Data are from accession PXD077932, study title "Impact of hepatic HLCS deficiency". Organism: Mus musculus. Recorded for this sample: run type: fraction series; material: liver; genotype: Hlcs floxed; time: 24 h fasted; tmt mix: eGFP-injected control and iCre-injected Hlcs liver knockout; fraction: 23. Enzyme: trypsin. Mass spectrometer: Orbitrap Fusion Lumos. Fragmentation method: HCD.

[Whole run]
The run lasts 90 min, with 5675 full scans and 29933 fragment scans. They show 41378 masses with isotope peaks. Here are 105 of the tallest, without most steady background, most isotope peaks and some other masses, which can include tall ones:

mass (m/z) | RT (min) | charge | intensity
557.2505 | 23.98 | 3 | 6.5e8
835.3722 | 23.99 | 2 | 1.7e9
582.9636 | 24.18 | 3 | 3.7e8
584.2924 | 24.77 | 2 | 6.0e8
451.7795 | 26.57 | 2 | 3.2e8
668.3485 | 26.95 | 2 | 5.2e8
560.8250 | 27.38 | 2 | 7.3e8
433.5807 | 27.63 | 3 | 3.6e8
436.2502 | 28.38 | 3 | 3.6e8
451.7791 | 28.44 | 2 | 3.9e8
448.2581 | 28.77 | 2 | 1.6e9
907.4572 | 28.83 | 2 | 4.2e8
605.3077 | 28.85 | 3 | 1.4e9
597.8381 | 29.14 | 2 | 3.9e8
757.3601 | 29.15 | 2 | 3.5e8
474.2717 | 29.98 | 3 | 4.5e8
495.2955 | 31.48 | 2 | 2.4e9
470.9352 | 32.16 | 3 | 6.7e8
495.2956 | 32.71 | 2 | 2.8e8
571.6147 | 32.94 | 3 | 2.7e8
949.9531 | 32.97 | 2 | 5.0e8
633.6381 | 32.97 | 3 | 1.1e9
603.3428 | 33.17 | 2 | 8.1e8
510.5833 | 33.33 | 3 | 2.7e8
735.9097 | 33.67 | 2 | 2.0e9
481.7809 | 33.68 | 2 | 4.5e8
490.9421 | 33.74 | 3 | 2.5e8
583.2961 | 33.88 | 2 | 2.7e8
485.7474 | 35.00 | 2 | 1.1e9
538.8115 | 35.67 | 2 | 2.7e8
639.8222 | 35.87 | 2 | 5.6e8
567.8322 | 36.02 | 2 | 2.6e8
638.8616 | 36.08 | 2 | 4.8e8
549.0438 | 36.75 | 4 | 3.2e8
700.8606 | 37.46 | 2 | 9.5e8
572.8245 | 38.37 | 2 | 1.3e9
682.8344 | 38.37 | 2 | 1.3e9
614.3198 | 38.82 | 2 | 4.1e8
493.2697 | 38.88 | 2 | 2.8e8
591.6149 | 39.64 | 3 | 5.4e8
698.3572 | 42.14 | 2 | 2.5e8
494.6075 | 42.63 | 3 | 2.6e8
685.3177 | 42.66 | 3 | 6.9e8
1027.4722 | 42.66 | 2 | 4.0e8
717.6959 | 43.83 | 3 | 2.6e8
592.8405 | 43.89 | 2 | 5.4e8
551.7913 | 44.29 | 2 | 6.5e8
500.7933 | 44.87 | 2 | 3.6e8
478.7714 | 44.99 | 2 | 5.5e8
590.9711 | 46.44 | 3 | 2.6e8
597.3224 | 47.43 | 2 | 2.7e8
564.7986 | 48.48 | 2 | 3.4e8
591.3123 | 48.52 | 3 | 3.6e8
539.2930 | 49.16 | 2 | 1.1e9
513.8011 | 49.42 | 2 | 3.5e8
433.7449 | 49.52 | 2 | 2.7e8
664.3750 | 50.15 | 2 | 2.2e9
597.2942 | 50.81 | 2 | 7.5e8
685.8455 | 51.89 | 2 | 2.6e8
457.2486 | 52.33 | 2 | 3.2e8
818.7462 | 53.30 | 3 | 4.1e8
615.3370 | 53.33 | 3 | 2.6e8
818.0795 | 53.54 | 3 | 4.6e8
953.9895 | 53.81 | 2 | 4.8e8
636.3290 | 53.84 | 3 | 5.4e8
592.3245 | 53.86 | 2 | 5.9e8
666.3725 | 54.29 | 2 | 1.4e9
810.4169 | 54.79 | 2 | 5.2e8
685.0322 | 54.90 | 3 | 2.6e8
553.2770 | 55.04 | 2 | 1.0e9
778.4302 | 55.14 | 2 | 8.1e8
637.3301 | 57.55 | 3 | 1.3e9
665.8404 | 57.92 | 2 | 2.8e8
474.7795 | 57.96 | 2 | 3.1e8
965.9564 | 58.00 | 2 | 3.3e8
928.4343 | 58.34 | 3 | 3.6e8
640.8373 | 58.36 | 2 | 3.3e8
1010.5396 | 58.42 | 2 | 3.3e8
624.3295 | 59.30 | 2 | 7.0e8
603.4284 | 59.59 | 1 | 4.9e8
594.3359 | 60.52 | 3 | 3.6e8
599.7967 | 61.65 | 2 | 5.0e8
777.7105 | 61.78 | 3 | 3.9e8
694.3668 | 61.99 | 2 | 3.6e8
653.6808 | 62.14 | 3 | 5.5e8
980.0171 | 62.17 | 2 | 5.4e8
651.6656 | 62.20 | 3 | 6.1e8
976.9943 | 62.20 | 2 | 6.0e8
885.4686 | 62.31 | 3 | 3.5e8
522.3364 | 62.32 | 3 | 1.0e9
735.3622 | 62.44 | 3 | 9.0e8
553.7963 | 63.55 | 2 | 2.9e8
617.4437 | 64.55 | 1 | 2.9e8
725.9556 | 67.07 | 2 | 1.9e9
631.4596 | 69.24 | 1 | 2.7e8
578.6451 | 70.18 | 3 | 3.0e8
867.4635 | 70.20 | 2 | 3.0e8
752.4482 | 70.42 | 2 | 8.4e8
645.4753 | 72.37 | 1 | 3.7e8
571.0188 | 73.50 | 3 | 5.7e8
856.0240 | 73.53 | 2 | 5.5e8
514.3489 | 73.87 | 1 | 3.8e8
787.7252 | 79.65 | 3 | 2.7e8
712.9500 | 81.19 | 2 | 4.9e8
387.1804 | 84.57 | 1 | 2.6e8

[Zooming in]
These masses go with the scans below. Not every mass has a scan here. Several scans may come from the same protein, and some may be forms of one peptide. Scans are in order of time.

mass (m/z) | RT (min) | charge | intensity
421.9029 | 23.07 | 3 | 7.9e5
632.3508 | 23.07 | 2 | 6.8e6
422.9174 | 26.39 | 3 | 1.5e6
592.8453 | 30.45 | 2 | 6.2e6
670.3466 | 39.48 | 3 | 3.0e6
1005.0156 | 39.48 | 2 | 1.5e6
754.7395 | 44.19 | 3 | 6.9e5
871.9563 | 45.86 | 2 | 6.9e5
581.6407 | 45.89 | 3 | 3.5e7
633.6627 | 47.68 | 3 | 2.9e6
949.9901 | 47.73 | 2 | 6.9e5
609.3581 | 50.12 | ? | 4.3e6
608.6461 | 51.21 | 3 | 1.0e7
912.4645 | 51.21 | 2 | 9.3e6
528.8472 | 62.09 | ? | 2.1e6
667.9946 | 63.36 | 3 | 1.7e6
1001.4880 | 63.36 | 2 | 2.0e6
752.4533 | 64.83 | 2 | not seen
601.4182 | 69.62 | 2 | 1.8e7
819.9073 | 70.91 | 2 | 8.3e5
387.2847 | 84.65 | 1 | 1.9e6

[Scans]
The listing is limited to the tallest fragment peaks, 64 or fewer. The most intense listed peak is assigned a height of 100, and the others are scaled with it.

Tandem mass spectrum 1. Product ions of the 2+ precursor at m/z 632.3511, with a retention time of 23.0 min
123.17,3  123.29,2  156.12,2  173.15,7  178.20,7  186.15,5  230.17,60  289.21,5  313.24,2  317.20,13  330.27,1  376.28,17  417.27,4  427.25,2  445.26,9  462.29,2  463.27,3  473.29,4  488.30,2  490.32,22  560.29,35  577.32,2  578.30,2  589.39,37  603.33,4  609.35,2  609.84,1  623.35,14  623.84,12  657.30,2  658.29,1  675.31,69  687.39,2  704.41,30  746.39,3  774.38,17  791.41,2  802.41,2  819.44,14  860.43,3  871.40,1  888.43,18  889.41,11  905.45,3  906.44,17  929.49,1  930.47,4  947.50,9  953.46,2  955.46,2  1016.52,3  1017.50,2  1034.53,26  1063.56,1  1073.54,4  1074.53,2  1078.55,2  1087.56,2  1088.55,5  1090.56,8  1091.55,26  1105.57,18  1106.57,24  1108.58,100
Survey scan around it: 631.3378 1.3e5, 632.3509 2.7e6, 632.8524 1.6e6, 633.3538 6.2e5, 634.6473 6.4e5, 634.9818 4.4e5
Peptide candidates: {"[TMT6plex]-SQDDVNK[TMT6plex]": "99%"}
Source protein: Collagen alpha-1(XIV) chain (Col14a1, Q80X19)
Fragment annotation: y1 376.28; y2 490.32; y3 589.39; y4 704.41; y5 819.44; y6 947.50; b1 317.20; b2 445.26; b3 560.29; b4 675.31; b5 774.38; b6 888.43; y2-NH3 473.29; y4-NH3 687.39; y5-NH3 802.41; y6-H2O 929.49; y6-NH3 930.47; b2-H2O 427.25; b4-H2O 657.30; b4-NH3 658.29; b6-NH3 871.40; a1 289.21; a2 417.27; a5 746.39; a6 860.43; precursor-H2O²⁺ 623.35; precursor-NH3²⁺ 623.84; intact tag 230.17

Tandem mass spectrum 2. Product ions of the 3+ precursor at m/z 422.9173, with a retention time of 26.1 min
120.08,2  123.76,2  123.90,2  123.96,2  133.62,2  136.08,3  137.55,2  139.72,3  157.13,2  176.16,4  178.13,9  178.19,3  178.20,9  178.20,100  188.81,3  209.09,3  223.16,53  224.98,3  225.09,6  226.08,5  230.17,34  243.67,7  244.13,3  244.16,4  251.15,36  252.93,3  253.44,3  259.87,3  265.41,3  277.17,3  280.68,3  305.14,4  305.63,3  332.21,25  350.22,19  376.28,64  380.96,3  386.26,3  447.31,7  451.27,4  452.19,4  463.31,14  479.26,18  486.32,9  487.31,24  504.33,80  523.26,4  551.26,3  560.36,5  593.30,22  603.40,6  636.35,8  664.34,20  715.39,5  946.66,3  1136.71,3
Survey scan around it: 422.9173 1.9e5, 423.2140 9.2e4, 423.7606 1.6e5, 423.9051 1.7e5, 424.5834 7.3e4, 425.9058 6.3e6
Peptide candidates: unidentified

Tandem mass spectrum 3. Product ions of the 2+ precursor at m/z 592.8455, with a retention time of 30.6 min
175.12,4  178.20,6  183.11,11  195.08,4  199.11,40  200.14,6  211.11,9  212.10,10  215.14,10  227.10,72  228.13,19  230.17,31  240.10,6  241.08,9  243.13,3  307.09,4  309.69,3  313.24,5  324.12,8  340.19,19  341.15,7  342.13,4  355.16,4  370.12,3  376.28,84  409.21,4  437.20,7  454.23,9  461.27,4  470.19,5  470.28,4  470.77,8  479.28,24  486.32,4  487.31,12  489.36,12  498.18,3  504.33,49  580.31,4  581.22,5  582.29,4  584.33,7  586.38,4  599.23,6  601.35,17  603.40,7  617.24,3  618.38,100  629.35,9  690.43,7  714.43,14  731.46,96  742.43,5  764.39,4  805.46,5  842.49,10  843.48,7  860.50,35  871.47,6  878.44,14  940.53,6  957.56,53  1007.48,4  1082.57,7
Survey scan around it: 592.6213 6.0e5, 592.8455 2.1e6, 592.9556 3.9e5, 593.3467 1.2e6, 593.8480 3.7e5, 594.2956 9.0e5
Peptide candidates: {"INPELNQK[TMT6plex]": "99%"}
Source protein: Dual specificity mitogen-activated protein kinase kinase 3 (Map2k3, O09110) (or a close relative)
Fragment annotation: y1 376.28; y2 504.33; y3 618.38; y4 731.46; y5 860.50; y6 957.56; y6²⁺ 479.28; b2 228.13; b4 454.23; y2-H2O 486.32; y2-NH3 487.31; y3-NH3 601.35; y4-NH3 714.43; y5-H2O 842.49; y5-NH3 843.48; y6-NH3 940.53; y6-H2O²⁺ 470.28; y6-NH3²⁺ 470.77; b2-NH3 211.11; b4-NH3 437.20; a2 200.14; PE-CO internal 199.11; NP internal 212.10; EL-CO internal 215.14; PE internal 227.10; EL internal 243.13; PEL internal 340.19; NPE internal 341.15; PELNQ internal 582.29; intact tag 230.17

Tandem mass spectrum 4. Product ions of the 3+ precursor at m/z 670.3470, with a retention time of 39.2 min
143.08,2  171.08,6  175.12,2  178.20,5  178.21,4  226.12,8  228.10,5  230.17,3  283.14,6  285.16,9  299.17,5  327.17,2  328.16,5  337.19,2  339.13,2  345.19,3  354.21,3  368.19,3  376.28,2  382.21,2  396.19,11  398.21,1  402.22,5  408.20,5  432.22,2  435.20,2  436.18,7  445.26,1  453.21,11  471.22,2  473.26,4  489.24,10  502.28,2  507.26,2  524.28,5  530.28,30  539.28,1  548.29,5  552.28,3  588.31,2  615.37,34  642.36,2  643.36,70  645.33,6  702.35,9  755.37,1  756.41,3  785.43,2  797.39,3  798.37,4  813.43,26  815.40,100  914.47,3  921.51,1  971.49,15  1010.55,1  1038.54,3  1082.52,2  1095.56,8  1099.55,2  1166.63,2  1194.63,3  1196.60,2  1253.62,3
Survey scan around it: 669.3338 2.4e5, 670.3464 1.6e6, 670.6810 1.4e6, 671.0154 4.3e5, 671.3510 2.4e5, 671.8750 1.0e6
Peptide candidates: {"[TMT6plex]-GDAGLP[Oxidation]GPQGVP[Oxidation]GGVGSP[Oxidation]GR": "75%", "something unlisted": "25%"}
Source protein: Collagen alpha-1(XIV) chain (Col14a1, Q80X19), if the peptide is right
Fragment annotation: y1 175.12; y3 345.19; y4 432.22; y5 489.24; y6 588.31; y7 645.33; y8 702.35; y9 815.40; y9²⁺ 408.20; y10 914.47; y11 971.49; y12 1099.55; y13 1196.60; y14 1253.62; b2 402.22; b3 473.26; b4 530.28; b5 643.36; b6 756.41; b7 813.43; b9 1038.54; b10 1095.56; b11 1194.63; y3-NH3 328.16; y9-H2O 797.39; y9-NH3 798.37; y12-NH3 1082.52; a3 445.26; a4 502.28; a5 615.37; a7 785.43; a9 1010.55; a11 1166.63; P[Oxidation]G-CO internal 143.08; P[Oxidation]G internal 171.08; PQ internal 226.12; P[Oxidation]GG internal 228.10; GPQ internal 283.14; QGV internal 285.16; GVP[Oxidation]G internal 327.17; PQGV internal 382.21; P[Oxidation]GPQ internal 396.19; P[Oxidation]GPQG internal 453.21; P[Oxidation]GGVGS internal 471.22; P[Oxidation]GPQGV internal 552.28; intact tag 230.17

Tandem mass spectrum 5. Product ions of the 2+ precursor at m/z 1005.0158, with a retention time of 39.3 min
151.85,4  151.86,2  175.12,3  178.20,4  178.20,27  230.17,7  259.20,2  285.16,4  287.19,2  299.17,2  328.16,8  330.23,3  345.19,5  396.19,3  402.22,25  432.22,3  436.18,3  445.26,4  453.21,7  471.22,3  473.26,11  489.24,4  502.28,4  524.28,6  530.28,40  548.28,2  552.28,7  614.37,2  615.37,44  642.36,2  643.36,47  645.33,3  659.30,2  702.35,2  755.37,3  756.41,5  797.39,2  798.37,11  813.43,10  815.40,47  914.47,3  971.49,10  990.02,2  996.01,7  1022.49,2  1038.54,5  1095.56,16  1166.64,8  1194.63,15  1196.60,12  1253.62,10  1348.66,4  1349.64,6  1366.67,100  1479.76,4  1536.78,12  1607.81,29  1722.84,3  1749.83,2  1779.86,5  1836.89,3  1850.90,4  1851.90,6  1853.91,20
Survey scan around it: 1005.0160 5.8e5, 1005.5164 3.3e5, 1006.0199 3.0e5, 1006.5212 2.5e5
Peptide candidates: {"[TMT6plex]-GDAGLP[Oxidation]GPQGVP[Oxidation]GGVGSP[Oxidation]GR": "75%", "something unlisted": "25%"}
Source protein: Collagen alpha-1(XIV) chain (Col14a1, Q80X19), if the peptide is right
Fragment annotation: y1 175.12; y3 345.19; y4 432.22; y5 489.24; y7 645.33; y8 702.35; y9 815.40; y10 914.47; y11 971.49; y13 1196.60; y14 1253.62; y15 1366.67; y16 1479.76; y17 1536.78; y18 1607.81; y19 1722.84; b1 287.19; b2 402.22; b3 473.26; b4 530.28; b5 643.36; b6 756.41; b7 813.43; b9 1038.54; b10 1095.56; b11 1194.63; y3-NH3 328.16; y9-H2O 797.39; y9-NH3 798.37; y15-H2O 1348.66; y15-NH3 1349.64; a1 259.20; a3 445.26; a4 502.28; a5 615.37; a11 1166.64; precursor-H2O²⁺ 996.01; QGV internal 285.16; P[Oxidation]GPQ internal 396.19; P[Oxidation]GPQG internal 453.21; P[Oxidation]GGVGS internal 471.22; P[Oxidation]GPQGV internal 552.28; intact tag 230.17

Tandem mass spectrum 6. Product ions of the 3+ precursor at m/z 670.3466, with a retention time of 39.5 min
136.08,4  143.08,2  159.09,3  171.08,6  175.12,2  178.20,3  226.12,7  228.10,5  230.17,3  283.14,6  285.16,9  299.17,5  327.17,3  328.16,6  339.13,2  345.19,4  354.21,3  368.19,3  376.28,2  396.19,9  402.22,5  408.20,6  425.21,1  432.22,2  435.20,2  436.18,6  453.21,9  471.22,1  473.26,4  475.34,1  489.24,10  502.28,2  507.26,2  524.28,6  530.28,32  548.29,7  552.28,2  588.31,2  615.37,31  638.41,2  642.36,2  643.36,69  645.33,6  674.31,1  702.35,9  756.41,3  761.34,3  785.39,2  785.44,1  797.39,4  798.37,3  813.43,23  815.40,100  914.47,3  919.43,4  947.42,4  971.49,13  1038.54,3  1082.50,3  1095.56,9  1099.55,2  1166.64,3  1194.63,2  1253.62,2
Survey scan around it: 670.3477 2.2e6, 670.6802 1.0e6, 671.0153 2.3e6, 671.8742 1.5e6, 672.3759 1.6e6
Peptide candidates: {"[TMT6plex]-GDAGLP[Oxidation]GPQGVP[Oxidation]GGVGSP[Oxidation]GR": "75%", "something unlisted": "25%"}
Source protein: Collagen alpha-1(XIV) chain (Col14a1, Q80X19), if the peptide is right
Fragment annotation: y1 175.12; y3 345.19; y4 432.22; y5 489.24; y6 588.31; y7 645.33; y8 702.35; y9 815.40; y9²⁺ 408.20; y10 914.47; y11 971.49; y12 1099.55; y14 1253.62; b2 402.22; b3 473.26; b4 530.28; b5 643.36; b6 756.41; b7 813.43; b9 1038.54; b10 1095.56; b11 1194.63; y3-NH3 328.16; y9-H2O 797.39; y9-NH3 798.37; a4 502.28; a5 615.37; a7 785.44; a11 1166.64; P[Oxidation]G-CO internal 143.08; P[Oxidation]G internal 171.08; PQ internal 226.12; P[Oxidation]GG internal 228.10; GPQ internal 283.14; QGV internal 285.16; GVP[Oxidation]G internal 327.17; P[Oxidation]GPQ internal 396.19; P[Oxidation]GPQG internal 453.21; P[Oxidation]GGVGS internal 471.22; P[Oxidation]GPQGV internal 552.28; intact tag 230.17

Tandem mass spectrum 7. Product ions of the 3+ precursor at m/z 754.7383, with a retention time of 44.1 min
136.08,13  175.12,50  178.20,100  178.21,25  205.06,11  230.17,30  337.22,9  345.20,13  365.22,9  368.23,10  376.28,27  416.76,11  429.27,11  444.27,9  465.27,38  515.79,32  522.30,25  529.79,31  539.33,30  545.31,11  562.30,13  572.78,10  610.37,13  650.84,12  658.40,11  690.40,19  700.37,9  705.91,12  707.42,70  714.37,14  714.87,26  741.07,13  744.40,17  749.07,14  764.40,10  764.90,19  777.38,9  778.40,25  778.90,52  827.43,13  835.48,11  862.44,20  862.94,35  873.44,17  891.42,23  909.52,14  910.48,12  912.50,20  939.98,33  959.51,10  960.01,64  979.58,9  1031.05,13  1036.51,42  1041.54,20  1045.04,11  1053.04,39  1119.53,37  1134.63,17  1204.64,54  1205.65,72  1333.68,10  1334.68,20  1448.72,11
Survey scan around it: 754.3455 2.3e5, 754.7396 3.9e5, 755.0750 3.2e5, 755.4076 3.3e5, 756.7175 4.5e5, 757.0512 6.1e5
Peptide candidates: {"[TMT6plex]-DVTLRDEPGSQQPAPGPIR": "99%"}
Source protein: Methenyltetrahydrofolate synthase domain-containing protein (Mthfsd, Q3URQ7)
Fragment annotation: y1 175.12; y5 539.33; y6 610.37; y7 707.42; y8 835.48; y12 1204.64; y13 1333.68; y14 1448.72; y18²⁺ 959.51; b1 345.20; b2 444.27; b3 545.31; b4 658.40; b6²⁺ 465.27; b7²⁺ 529.79; b11²⁺ 714.37; b12²⁺ 778.40; b14²⁺ 862.44; y3-NH3 368.23; y5-NH3 522.30; y7-NH3 690.40; b6-NH3 912.50; b7-NH3 1041.54; precursor-NH3³⁺ 749.07; PGPI internal 365.22; intact tag 230.17; b14²⁺ M+1 862.94; y12 M+1 1205.65

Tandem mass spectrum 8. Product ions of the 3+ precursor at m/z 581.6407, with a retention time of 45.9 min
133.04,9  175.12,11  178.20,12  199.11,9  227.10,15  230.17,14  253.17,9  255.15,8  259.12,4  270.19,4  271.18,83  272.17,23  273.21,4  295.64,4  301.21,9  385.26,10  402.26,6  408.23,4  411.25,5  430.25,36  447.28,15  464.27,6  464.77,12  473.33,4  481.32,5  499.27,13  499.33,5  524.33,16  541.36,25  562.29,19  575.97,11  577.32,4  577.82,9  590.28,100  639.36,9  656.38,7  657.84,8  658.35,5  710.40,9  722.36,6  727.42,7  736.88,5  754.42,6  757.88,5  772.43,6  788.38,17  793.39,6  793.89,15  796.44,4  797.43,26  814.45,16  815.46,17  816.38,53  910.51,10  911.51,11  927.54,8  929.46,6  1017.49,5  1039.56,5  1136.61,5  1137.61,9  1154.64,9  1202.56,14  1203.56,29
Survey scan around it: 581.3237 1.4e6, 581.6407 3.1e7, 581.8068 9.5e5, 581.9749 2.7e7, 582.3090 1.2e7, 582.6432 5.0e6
Peptide candidates: {"[TMT6plex]-AEC[Carbamidomethyl]PELSADLRPR": "99%"}
Source protein: Alpha-tocopherol transfer protein (Ttpa, Q8BWP5)
Fragment annotation: y1 175.12; y2 272.17; y4 541.36; y4²⁺ 271.18; y5 656.38; y6 727.42; y7 814.45; y8 927.54; y8²⁺ 464.27; y10²⁺ 577.32; b1 301.21; b2 430.25; b3 590.28; b5 816.38; b6 929.46; b9 1202.56; y2-NH3 255.15; y3-NH3 411.25; y4-NH3 524.33; y5-NH3 639.36; y6-NH3 710.40; y7-H2O 796.44; y7-NH3 797.43; y8-NH3 910.51; y9-NH3 1039.56; y10-NH3 1136.61; a1 273.21; a2 402.26; a3 562.29; a5 788.38; PE-CO internal 199.11; PE internal 227.10; LR internal 270.19; C(cam) immonium 133.04; intact tag 230.17; y8-NH3 M+1 911.51

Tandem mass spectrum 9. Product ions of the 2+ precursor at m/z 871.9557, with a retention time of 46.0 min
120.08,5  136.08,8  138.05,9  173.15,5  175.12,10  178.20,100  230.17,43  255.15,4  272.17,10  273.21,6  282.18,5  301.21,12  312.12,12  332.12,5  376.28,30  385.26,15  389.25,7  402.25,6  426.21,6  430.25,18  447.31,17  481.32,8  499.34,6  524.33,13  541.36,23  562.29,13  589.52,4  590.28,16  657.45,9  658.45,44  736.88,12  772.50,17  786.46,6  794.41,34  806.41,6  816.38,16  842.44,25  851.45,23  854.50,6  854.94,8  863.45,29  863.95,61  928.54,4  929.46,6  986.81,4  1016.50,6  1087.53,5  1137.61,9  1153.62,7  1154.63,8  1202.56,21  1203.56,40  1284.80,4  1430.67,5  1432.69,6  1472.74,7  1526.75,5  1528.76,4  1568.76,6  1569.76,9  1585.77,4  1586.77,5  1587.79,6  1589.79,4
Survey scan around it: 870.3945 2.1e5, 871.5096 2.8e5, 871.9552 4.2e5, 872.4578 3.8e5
The same neutral mass as scan 8, in a different charge state and at about the same time. Recurring here: scan 8's b2, b3, b5, b6, b9, y1, y2 and y4.
Peptide candidates: {"[TMT6plex]-AEC[Carbamidomethyl]PELSADLRPR": "98%"}
Source protein: Alpha-tocopherol transfer protein (Ttpa, Q8BWP5)
Fragment annotation: y1 175.12; y2 272.17; y4 541.36; y10 1153.62; b1 301.21; b2 430.25; b3 590.28; b5 816.38; b6 929.46; b7 1016.50; b8 1087.53; b9 1202.56; y2-NH3 255.15; y4-NH3 524.33; a1 273.21; a2 402.25; a3 562.29; intact tag 230.17; y10 M+1 1154.63

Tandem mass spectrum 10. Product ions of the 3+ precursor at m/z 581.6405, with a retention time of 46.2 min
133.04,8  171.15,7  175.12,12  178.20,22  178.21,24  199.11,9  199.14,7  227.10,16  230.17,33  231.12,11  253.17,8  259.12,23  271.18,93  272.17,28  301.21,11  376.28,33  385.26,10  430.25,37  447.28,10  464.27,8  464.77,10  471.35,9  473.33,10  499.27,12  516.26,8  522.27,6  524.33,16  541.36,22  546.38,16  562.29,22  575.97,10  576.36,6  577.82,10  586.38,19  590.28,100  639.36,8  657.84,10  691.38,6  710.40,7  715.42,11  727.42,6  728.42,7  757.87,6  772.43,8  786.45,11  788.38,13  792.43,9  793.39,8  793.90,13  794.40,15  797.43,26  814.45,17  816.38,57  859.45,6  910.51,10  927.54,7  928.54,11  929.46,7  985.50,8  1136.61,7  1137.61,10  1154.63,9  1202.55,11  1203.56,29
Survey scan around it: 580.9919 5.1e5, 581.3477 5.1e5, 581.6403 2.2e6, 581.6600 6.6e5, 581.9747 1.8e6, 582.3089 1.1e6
The same precursor as scan 8 and at about the same time. The peaks in common include that scan's y1, y2, y4, y4²⁺, y6, y7, y8 and y8²⁺.
Peptide candidates: {"[TMT6plex]-AEC[Carbamidomethyl]PELSADLRPR": "99%"}
Source protein: Alpha-tocopherol transfer protein (Ttpa, Q8BWP5)
Fragment annotation: y1 175.12; y2 272.17; y4 541.36; y4²⁺ 271.18; y6 727.42; y7 814.45; y8 927.54; y8²⁺ 464.27; b1 301.21; b2 430.25; b3 590.28; b5 816.38; b6 929.46; b9 1202.55; y4-NH3 524.33; y5-NH3 639.36; y6-NH3 710.40; y7-NH3 797.43; y8-NH3 910.51; y10-NH3 1136.61; a3 562.29; a5 788.38; PE-CO internal 199.11; PE internal 227.10; C(cam) immonium 133.04; intact tag 230.17; y8²⁺ M+1 464.77

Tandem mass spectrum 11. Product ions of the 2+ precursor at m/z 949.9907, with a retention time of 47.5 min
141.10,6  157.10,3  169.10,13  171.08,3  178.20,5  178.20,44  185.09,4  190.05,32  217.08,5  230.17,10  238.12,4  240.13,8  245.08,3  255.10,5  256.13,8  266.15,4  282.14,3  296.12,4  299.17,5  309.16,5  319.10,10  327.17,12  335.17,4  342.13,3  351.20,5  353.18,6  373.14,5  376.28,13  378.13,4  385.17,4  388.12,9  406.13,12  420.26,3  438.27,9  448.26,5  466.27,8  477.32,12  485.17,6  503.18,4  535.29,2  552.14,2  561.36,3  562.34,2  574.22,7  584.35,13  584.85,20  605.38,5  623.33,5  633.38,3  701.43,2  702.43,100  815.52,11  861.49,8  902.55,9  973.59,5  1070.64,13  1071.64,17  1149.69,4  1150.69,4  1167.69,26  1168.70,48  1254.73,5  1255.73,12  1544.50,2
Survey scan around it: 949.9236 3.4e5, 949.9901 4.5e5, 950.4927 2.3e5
Peptide candidates: {"[Acetyl]-M[Oxidation]ESPAASPPASLPQTK[TMT6plex]": "99%"}
Source protein: Dual specificity mitogen-activated protein kinase kinase 3 (Map2k3, O09110)
Fragment annotation: y1 376.28; y2 477.32; y3 605.38; y4 702.43; y5 815.52; y6 902.55; y7 973.59; y8 1070.64; y9 1167.69; y9²⁺ 584.35; y10 1254.73; b1 190.05; b2 319.10; b3 406.13; b4 503.18; b5 574.22; y9-H2O 1149.69; b2-CH4SO 255.10; b3-CH4SO 342.13; b3-H2O 388.12; b4-H2O 485.17; a3 378.13; PA-CO internal 141.10; SP-CO internal 157.10; PA internal 169.10; SP internal 185.09; ES internal 217.08; SPA-H2O internal 238.12; PAA internal 240.13; SPA internal 256.13; PPA internal 266.15; SPP internal 282.14; PQT-H2O internal 309.16; PQT internal 327.17; ASPP internal 353.18; ESPA internal 385.17; PPASL internal 466.27; intact tag 230.17; y8 M+1 1071.64; y9-H2O M+1 1150.69

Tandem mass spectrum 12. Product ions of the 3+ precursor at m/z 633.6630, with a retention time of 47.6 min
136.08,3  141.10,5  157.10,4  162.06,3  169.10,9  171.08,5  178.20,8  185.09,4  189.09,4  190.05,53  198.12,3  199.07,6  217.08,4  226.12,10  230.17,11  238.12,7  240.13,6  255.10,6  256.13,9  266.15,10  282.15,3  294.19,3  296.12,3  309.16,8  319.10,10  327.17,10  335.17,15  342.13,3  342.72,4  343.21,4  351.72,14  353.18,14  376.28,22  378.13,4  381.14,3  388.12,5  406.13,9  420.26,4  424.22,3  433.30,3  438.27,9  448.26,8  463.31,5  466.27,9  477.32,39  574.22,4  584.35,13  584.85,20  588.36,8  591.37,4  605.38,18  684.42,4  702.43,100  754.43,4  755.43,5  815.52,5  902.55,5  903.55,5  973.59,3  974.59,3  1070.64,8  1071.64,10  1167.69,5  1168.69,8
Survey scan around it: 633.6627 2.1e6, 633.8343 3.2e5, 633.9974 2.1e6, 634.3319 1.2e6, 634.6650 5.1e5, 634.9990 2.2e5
Same neutral mass as scan 11, in a different charge state and at about the same time. Shared peaks include scan 11's y3, y4, y5, y6, y7, y8, y9 and y9²⁺.
Peptide candidates: {"[Acetyl]-M[Oxidation]ESPAASPPASLPQTK[TMT6plex]": "99%"}
Source protein: Dual specificity mitogen-activated protein kinase kinase 3 (Map2k3, O09110)
Fragment annotation: y1 376.28; y2 477.32; y3 605.38; y4 702.43; y4²⁺ 351.72; y5 815.52; y6 902.55; y7 973.59; y8 1070.64; y9 1167.69; y9²⁺ 584.35; b1 190.05; b2 319.10; b3 406.13; b5 574.22; y3-NH3 588.36; y3-H2O²⁺ 294.19; y4-H2O 684.42; y4-H2O²⁺ 342.72; y4-NH3²⁺ 343.21; b2-CH4SO 255.10; b3-CH4SO 342.13; b3-H2O 388.12; a1 162.06; a3 378.13; PA-CO internal 141.10; SP-CO internal 157.10; PA internal 169.10; SP internal 185.09; ES-CO internal 189.09; PQ-CO internal 198.12; ES-H2O internal 199.07; ES internal 217.08; PQ internal 226.12; SPA-H2O internal 238.12; PAA internal 240.13; SPA internal 256.13; PPA internal 266.15; SPP internal 282.15; PQT-H2O internal 309.16; PQT internal 327.17; ASPP internal 353.18; PAASP internal 424.22; PPASL internal 466.27; intact tag 230.17; y6 M+1 903.55; y7 M+1 974.59; y8 M+1 1071.64

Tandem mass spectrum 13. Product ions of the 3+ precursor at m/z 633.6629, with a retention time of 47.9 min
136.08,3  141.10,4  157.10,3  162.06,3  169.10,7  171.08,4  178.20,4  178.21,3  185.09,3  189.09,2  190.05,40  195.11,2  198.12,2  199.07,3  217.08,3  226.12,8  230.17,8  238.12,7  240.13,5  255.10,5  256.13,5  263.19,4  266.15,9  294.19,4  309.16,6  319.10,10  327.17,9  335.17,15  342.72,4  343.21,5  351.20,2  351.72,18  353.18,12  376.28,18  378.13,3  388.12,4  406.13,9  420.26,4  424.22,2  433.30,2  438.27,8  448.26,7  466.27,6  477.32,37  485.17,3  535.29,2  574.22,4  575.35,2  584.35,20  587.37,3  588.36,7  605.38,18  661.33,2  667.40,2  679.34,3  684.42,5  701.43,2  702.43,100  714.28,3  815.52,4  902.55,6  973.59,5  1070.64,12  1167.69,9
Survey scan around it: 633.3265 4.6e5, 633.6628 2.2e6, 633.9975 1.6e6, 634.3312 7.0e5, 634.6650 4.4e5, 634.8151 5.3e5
Same neutral mass as scan 11, at another charge and at about the same time. The peaks in common include that scan's y3, y4, y5, y6, y7, y8, y9 and y9²⁺.
Peptide candidates: {"[Acetyl]-M[Oxidation]ESPAASPPASLPQTK[TMT6plex]": "99%"}
Source protein: Dual specificity mitogen-activated protein kinase kinase 3 (Map2k3, O09110)
Fragment annotation: y1 376.28; y2 477.32; y3 605.38; y4 702.43; y4²⁺ 351.72; y5 815.52; y6 902.55; y7 973.59; y8 1070.64; y9 1167.69; y9²⁺ 584.35; b1 190.05; b2 319.10; b3 406.13; b5 574.22; y3-H2O 587.37; y3-NH3 588.36; y3-H2O²⁺ 294.19; y4-H2O 684.42; y4-H2O²⁺ 342.72; y4-NH3²⁺ 343.21; y9-H2O²⁺ 575.35; b2-CH4SO 255.10; b3-H2O 388.12; b4-H2O 485.17; b7-H2O 714.28; a1 162.06; a3 378.13; PA-CO internal 141.10; SP-CO internal 157.10; PA internal 169.10; SP internal 185.09; ES-CO internal 189.09; PP internal 195.11; PQ-CO internal 198.12; ES-H2O internal 199.07; ES internal 217.08; PQ internal 226.12; SPA-H2O internal 238.12; PAA internal 240.13; SPA internal 256.13; PPA internal 266.15; PQT-H2O internal 309.16; PQT internal 327.17; ASPP internal 353.18; PAASP internal 424.22; PPASL internal 466.27; intact tag 230.17

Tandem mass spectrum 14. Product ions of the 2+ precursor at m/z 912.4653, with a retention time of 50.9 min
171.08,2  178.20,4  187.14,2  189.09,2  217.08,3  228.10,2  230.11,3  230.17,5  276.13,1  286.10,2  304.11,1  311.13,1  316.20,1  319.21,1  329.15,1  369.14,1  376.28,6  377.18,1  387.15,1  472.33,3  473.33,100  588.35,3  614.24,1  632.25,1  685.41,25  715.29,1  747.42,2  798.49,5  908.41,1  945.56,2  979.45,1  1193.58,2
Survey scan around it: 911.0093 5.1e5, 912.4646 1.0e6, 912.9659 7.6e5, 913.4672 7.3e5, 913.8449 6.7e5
Peptide candidates: {"SESTSGTTQFIPDPK[TMT6plex]": "99%"}
Source protein: MICOS complex subunit Mic27 (Apool, Q78IK4)
Fragment annotation: y1 376.28; y2 473.33; y3 588.35; y4 685.41; y5 798.49; y6 945.56; b2 217.08; b3 304.11; b3-H2O 286.10; b4-H2O 387.15; b7-H2O 632.25; a2 189.09; TQ internal 230.11; QF internal 276.13; TQF internal 377.18; intact tag 230.17

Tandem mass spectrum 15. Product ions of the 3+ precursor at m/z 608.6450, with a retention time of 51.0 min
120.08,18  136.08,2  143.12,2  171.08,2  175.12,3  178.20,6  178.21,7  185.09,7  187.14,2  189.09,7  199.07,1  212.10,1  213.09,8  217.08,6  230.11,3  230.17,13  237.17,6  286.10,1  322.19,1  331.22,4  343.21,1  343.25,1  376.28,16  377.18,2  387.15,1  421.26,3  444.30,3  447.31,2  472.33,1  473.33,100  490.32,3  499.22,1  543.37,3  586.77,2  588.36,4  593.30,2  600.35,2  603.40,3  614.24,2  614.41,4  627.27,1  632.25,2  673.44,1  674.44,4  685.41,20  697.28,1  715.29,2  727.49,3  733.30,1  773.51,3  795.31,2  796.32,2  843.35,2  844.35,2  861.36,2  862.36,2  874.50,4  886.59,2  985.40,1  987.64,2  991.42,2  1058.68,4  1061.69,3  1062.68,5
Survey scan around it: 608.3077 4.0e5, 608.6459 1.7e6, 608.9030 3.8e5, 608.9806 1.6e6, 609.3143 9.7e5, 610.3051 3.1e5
The same neutral mass as scan 14, in a different charge state and at about the same time. The peaks in common include scan 14's b2, y1, y2, y3 and y4.
Peptide candidates: {"SESTSGTTQFIPDPK[TMT6plex]": "85%", "something unlisted": "15%"}
Source protein: MICOS complex subunit Mic27 (Apool, Q78IK4)
Fragment annotation: y1 376.28; y2 473.33; y2²⁺ 237.17; y3 588.36; y4 685.41; y4²⁺ 343.21; b2 217.08; b2-H2O 199.07; b3-H2O 286.10; b4-H2O 387.15; b7-H2O 632.25; b8-H2O 733.30; b9-H2O 861.36; a2 189.09; PD-CO internal 185.09; TQ-H2O internal 212.10; PD internal 213.09; TQ internal 230.11; TQF internal 377.18; F immonium 120.08; intact tag 230.17; b9-H2O M+1 862.36

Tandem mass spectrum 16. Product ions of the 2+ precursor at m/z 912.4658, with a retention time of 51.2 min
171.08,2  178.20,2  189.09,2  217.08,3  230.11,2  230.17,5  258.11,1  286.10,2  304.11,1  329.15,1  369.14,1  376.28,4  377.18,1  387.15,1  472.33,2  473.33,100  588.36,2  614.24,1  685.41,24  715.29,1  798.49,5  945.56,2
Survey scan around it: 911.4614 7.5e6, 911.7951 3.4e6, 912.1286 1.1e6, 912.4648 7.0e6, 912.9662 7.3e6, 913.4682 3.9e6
The same precursor as scan 14 and at about the same time. Shared peaks include that scan's b2, b3, y1, y2, y3, y4, y5 and y6.
Peptide candidates: {"SESTSGTTQFIPDPK[TMT6plex]": "99%"}
Source protein: MICOS complex subunit Mic27 (Apool, Q78IK4)
Fragment annotation: y1 376.28; y2 473.33; y3 588.36; y4 685.41; y5 798.49; y6 945.56; b2 217.08; b3 304.11; b3-H2O 286.10; b4-H2O 387.15; a2 189.09; TQ internal 230.11; TQF internal 377.18; intact tag 230.17

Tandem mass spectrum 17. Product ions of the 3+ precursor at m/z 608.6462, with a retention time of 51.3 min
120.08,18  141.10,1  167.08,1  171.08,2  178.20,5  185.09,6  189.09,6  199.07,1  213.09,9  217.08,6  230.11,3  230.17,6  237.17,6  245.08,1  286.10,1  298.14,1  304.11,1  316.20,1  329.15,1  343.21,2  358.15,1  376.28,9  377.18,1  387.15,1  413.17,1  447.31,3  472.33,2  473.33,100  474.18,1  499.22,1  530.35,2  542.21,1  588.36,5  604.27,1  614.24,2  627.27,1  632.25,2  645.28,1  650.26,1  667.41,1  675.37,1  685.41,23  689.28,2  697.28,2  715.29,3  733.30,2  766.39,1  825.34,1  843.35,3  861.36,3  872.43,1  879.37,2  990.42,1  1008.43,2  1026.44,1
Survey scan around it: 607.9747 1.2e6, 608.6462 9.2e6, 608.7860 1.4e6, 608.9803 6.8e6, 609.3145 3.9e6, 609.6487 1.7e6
Same neutral mass as scan 16, at another charge and at about the same time. The peaks in common include scan 16's b2, b3, y1, y2, y3 and y4.
Peptide candidates: {"SESTSGTTQFIPDPK[TMT6plex]": "99%"}
Source protein: MICOS complex subunit Mic27 (Apool, Q78IK4)
Fragment annotation: y1 376.28; y2 473.33; y2²⁺ 237.17; y3 588.36; y4 685.41; y4²⁺ 343.21; b2 217.08; b3 304.11; b7 650.26; b9 879.37; b10 1026.44; b2-H2O 199.07; b3-H2O 286.10; b4-H2O 387.15; b5-H2O 474.18; b7-H2O 632.25; b8-H2O 733.30; b9-H2O 861.36; b10-H2O 1008.43; a2 189.09; PD-CO internal 185.09; PD internal 213.09; TQ internal 230.11; TQF internal 377.18; F immonium 120.08; intact tag 230.17

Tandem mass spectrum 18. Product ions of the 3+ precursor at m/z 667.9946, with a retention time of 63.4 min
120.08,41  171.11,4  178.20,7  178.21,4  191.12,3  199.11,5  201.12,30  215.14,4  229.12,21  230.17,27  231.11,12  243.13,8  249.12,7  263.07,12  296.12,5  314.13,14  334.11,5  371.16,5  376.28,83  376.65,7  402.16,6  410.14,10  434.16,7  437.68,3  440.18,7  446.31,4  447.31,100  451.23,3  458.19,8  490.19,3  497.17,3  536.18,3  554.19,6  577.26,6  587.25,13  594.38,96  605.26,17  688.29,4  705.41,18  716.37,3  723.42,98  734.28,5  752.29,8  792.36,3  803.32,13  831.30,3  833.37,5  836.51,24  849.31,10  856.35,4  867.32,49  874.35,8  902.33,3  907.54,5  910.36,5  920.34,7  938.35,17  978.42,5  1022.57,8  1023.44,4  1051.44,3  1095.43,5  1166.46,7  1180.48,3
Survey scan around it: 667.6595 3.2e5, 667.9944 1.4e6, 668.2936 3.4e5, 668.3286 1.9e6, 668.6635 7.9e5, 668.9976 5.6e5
Peptide candidates: {"VEPTDGSFM[Oxidation]DAIEFAK[TMT6plex]": "99%"}
Source protein: Hydroxyacid-oxoacid transhydrogenase, mitochondrial (Adhfe1, Q8R0N6)
Fragment annotation: y1 376.28; y2 447.31; y3 594.38; y4 723.42; y5 836.51; y6 907.54; y7 1022.57; b2 229.12; b8 833.37; b10 1095.43; b11 1166.46; y4-H2O 705.41; a2 201.12; PT-CO internal 171.11; PT internal 199.11; IE-CO internal 215.14; IE internal 243.13; M[Oxidation]D internal 263.07; PTD-H2O internal 296.12; PTD internal 314.13; M[Oxidation]DA internal 334.11; PTDG internal 371.16; FM[Oxidation]D internal 410.14; PTDGS internal 458.19; SFM[Oxidation]D internal 497.17; PTDGSF internal 605.26; F immonium 120.08; intact tag 230.17

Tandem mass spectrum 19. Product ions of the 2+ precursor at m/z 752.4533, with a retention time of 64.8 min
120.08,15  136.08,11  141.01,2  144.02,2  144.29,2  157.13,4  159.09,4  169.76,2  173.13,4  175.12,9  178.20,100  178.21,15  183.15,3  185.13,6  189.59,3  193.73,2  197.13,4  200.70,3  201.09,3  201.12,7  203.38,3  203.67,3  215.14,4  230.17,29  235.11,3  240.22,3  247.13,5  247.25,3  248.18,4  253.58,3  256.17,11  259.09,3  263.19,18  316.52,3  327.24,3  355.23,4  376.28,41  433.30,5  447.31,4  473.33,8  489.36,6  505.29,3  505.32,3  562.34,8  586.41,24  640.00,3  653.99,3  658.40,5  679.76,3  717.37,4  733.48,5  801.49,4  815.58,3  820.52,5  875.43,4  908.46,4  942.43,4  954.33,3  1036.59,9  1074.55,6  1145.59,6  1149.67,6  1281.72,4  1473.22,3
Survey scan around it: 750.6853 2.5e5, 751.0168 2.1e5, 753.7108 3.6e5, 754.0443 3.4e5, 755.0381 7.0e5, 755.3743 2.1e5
Peptide candidates: {"IAAVLTDSFPLK[TMT6plex]": "99%"}
Source protein: Alpha-tocopherol transfer protein (Ttpa, Q8BWP5)
Fragment annotation: y1 376.28; y2 489.36; y3 586.41; y4 733.48; y5 820.52; y7 1036.59; y8 1149.67; b2 185.13; b3 256.17; b4 355.23; a2 157.13; a4 327.24; F immonium 120.08; intact tag 230.17

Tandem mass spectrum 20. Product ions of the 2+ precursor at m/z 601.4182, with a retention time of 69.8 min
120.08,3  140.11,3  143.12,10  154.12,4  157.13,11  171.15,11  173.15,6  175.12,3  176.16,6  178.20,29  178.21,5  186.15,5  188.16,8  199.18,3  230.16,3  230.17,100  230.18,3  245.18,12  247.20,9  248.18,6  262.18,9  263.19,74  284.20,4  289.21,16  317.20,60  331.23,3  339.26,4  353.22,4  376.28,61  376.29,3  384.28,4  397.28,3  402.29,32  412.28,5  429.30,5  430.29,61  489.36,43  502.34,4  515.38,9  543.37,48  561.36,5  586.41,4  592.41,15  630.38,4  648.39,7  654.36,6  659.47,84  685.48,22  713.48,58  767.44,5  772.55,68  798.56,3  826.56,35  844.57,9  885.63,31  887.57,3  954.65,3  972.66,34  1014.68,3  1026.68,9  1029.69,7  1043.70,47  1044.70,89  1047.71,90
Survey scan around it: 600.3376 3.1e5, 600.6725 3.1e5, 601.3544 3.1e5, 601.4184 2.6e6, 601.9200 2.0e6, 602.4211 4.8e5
Peptide candidates: {"[TMT6plex]-SILGLLK[TMT6plex]": "45%", "something unlisted": "55%"}
Source protein: Alpha-tocopherol transfer protein (Ttpa, Q8BWP5) (or a close relative), if the peptide is right
Fragment annotation: y1 376.28; y2 489.36; y4 659.47; y5 772.55; y6 885.63; b1 317.20; b2 430.29; b3 543.37; b5 713.48; b6 826.56; b2-H2O 412.28; a1 289.21; a2 402.29; a3 515.38; a5 685.48; a6 798.56; precursor-H2O²⁺ 592.41; ILG internal 284.20; ILGL internal 397.28; intact tag 230.17

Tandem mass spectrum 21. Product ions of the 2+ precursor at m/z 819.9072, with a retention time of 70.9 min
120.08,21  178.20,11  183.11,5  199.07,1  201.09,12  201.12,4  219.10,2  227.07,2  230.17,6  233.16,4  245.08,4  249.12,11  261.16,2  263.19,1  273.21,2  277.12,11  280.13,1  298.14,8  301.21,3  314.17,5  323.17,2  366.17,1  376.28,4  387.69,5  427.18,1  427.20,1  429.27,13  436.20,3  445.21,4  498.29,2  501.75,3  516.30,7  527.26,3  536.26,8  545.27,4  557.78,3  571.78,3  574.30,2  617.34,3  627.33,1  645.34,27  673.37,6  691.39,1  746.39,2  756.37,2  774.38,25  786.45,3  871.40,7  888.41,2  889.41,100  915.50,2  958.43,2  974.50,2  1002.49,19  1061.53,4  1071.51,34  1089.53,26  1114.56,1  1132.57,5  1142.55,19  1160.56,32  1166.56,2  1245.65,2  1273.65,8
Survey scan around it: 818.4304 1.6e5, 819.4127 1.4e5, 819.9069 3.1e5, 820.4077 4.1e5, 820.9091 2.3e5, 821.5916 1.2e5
Peptide candidates: {"[TMT6plex]-AQSEEDLSALFEA": "99%"}
Source protein: Hydroxyacid-oxoacid transhydrogenase, mitochondrial (Adhfe1, Q8R0N6)
Fragment annotation: y2 219.10; y3 366.17; b1 301.21; b2 429.27; b3 516.30; b4 645.34; b5 774.38; b6 889.41; b7 1002.49; b8 1089.53; b9 1160.56; b10 1273.65; y2-H2O 201.09; b3-H2O 498.29; b4-H2O 627.33; b5-H2O 756.37; b6-H2O 871.40; b8-H2O 1071.51; b9-H2O 1142.55; a1 273.21; a4 617.34; a5 746.39; a7 974.50; a8 1061.53; a9 1132.57; a10 1245.65; LS-H2O internal 183.11; LS internal 201.12; ED-H2O internal 227.07; LF-CO internal 233.16; ED internal 245.08; FE-CO internal 249.12; LF internal 261.16; FE internal 277.12; F immonium 120.08; intact tag 230.17

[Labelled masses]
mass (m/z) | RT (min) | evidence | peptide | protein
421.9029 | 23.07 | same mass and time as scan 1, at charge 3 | [TMT6plex]-SQDDVNK[TMT6plex] | Col14a1
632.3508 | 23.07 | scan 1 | [TMT6plex]-SQDDVNK[TMT6plex] | Col14a1
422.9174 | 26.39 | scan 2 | unassigned | -
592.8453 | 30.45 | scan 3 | INPELNQK[TMT6plex] | Map2k3 (or a close relative)
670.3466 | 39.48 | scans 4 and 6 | [TMT6plex]-GDAGLP[Oxidation]GPQGVP[Oxidation]GGVGSP[Oxidation]GR (uncertain) | Col14a1, if the peptide is right
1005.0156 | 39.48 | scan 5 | [TMT6plex]-GDAGLP[Oxidation]GPQGVP[Oxidation]GGVGSP[Oxidation]GR (uncertain) | Col14a1, if the peptide is right
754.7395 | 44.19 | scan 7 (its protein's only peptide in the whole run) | [TMT6plex]-DVTLRDEPGSQQPAPGPIR | Mthfsd (rests on one peptide)
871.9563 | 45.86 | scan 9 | [TMT6plex]-AEC[Carbamidomethyl]PELSADLRPR | Ttpa
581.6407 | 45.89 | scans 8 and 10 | [TMT6plex]-AEC[Carbamidomethyl]PELSADLRPR | Ttpa
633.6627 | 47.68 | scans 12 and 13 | [Acetyl]-M[Oxidation]ESPAASPPASLPQTK[TMT6plex] | Map2k3
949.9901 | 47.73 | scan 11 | [Acetyl]-M[Oxidation]ESPAASPPASLPQTK[TMT6plex] | Map2k3
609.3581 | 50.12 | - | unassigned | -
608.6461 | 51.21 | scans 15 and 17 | SESTSGTTQFIPDPK[TMT6plex] | Apool
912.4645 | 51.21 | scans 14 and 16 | SESTSGTTQFIPDPK[TMT6plex] | Apool
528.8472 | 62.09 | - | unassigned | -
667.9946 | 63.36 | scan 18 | VEPTDGSFM[Oxidation]DAIEFAK[TMT6plex] | Adhfe1
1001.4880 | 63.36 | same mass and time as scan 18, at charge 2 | VEPTDGSFM[Oxidation]DAIEFAK[TMT6plex] | Adhfe1
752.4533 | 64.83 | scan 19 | IAAVLTDSFPLK[TMT6plex] | Ttpa
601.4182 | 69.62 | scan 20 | [TMT6plex]-SILGLLK[TMT6plex] (only a guess) | Ttpa (or a close relative), if the peptide is right
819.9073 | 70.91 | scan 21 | [TMT6plex]-AQSEEDLSALFEA | Adhfe1
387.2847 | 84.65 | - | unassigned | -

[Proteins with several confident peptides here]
- Scans 3, 11, 12 and 13: 2 peptides of Dual specificity mitogen-activated protein kinase kinase 3 (Map2k3, O09110). These scans cover residues 1-16 and 236-243 of its 347 residues. 1 of the peptides could also come from a close relative.
- Scans 8, 9, 10 and 19: 2 peptides of Alpha-tocopherol transfer protein (Ttpa, Q8BWP5). These scans cover residues 78-90 and 179-190 of its 278 residues. Scan 20 may belong here too.
- Scans 18 and 21: 2 peptides of Hydroxyacid-oxoacid transhydrogenase, mitochondrial (Adhfe1, Q8R0N6). These scans cover residues 110-125 and 448-460 of its 465 residues.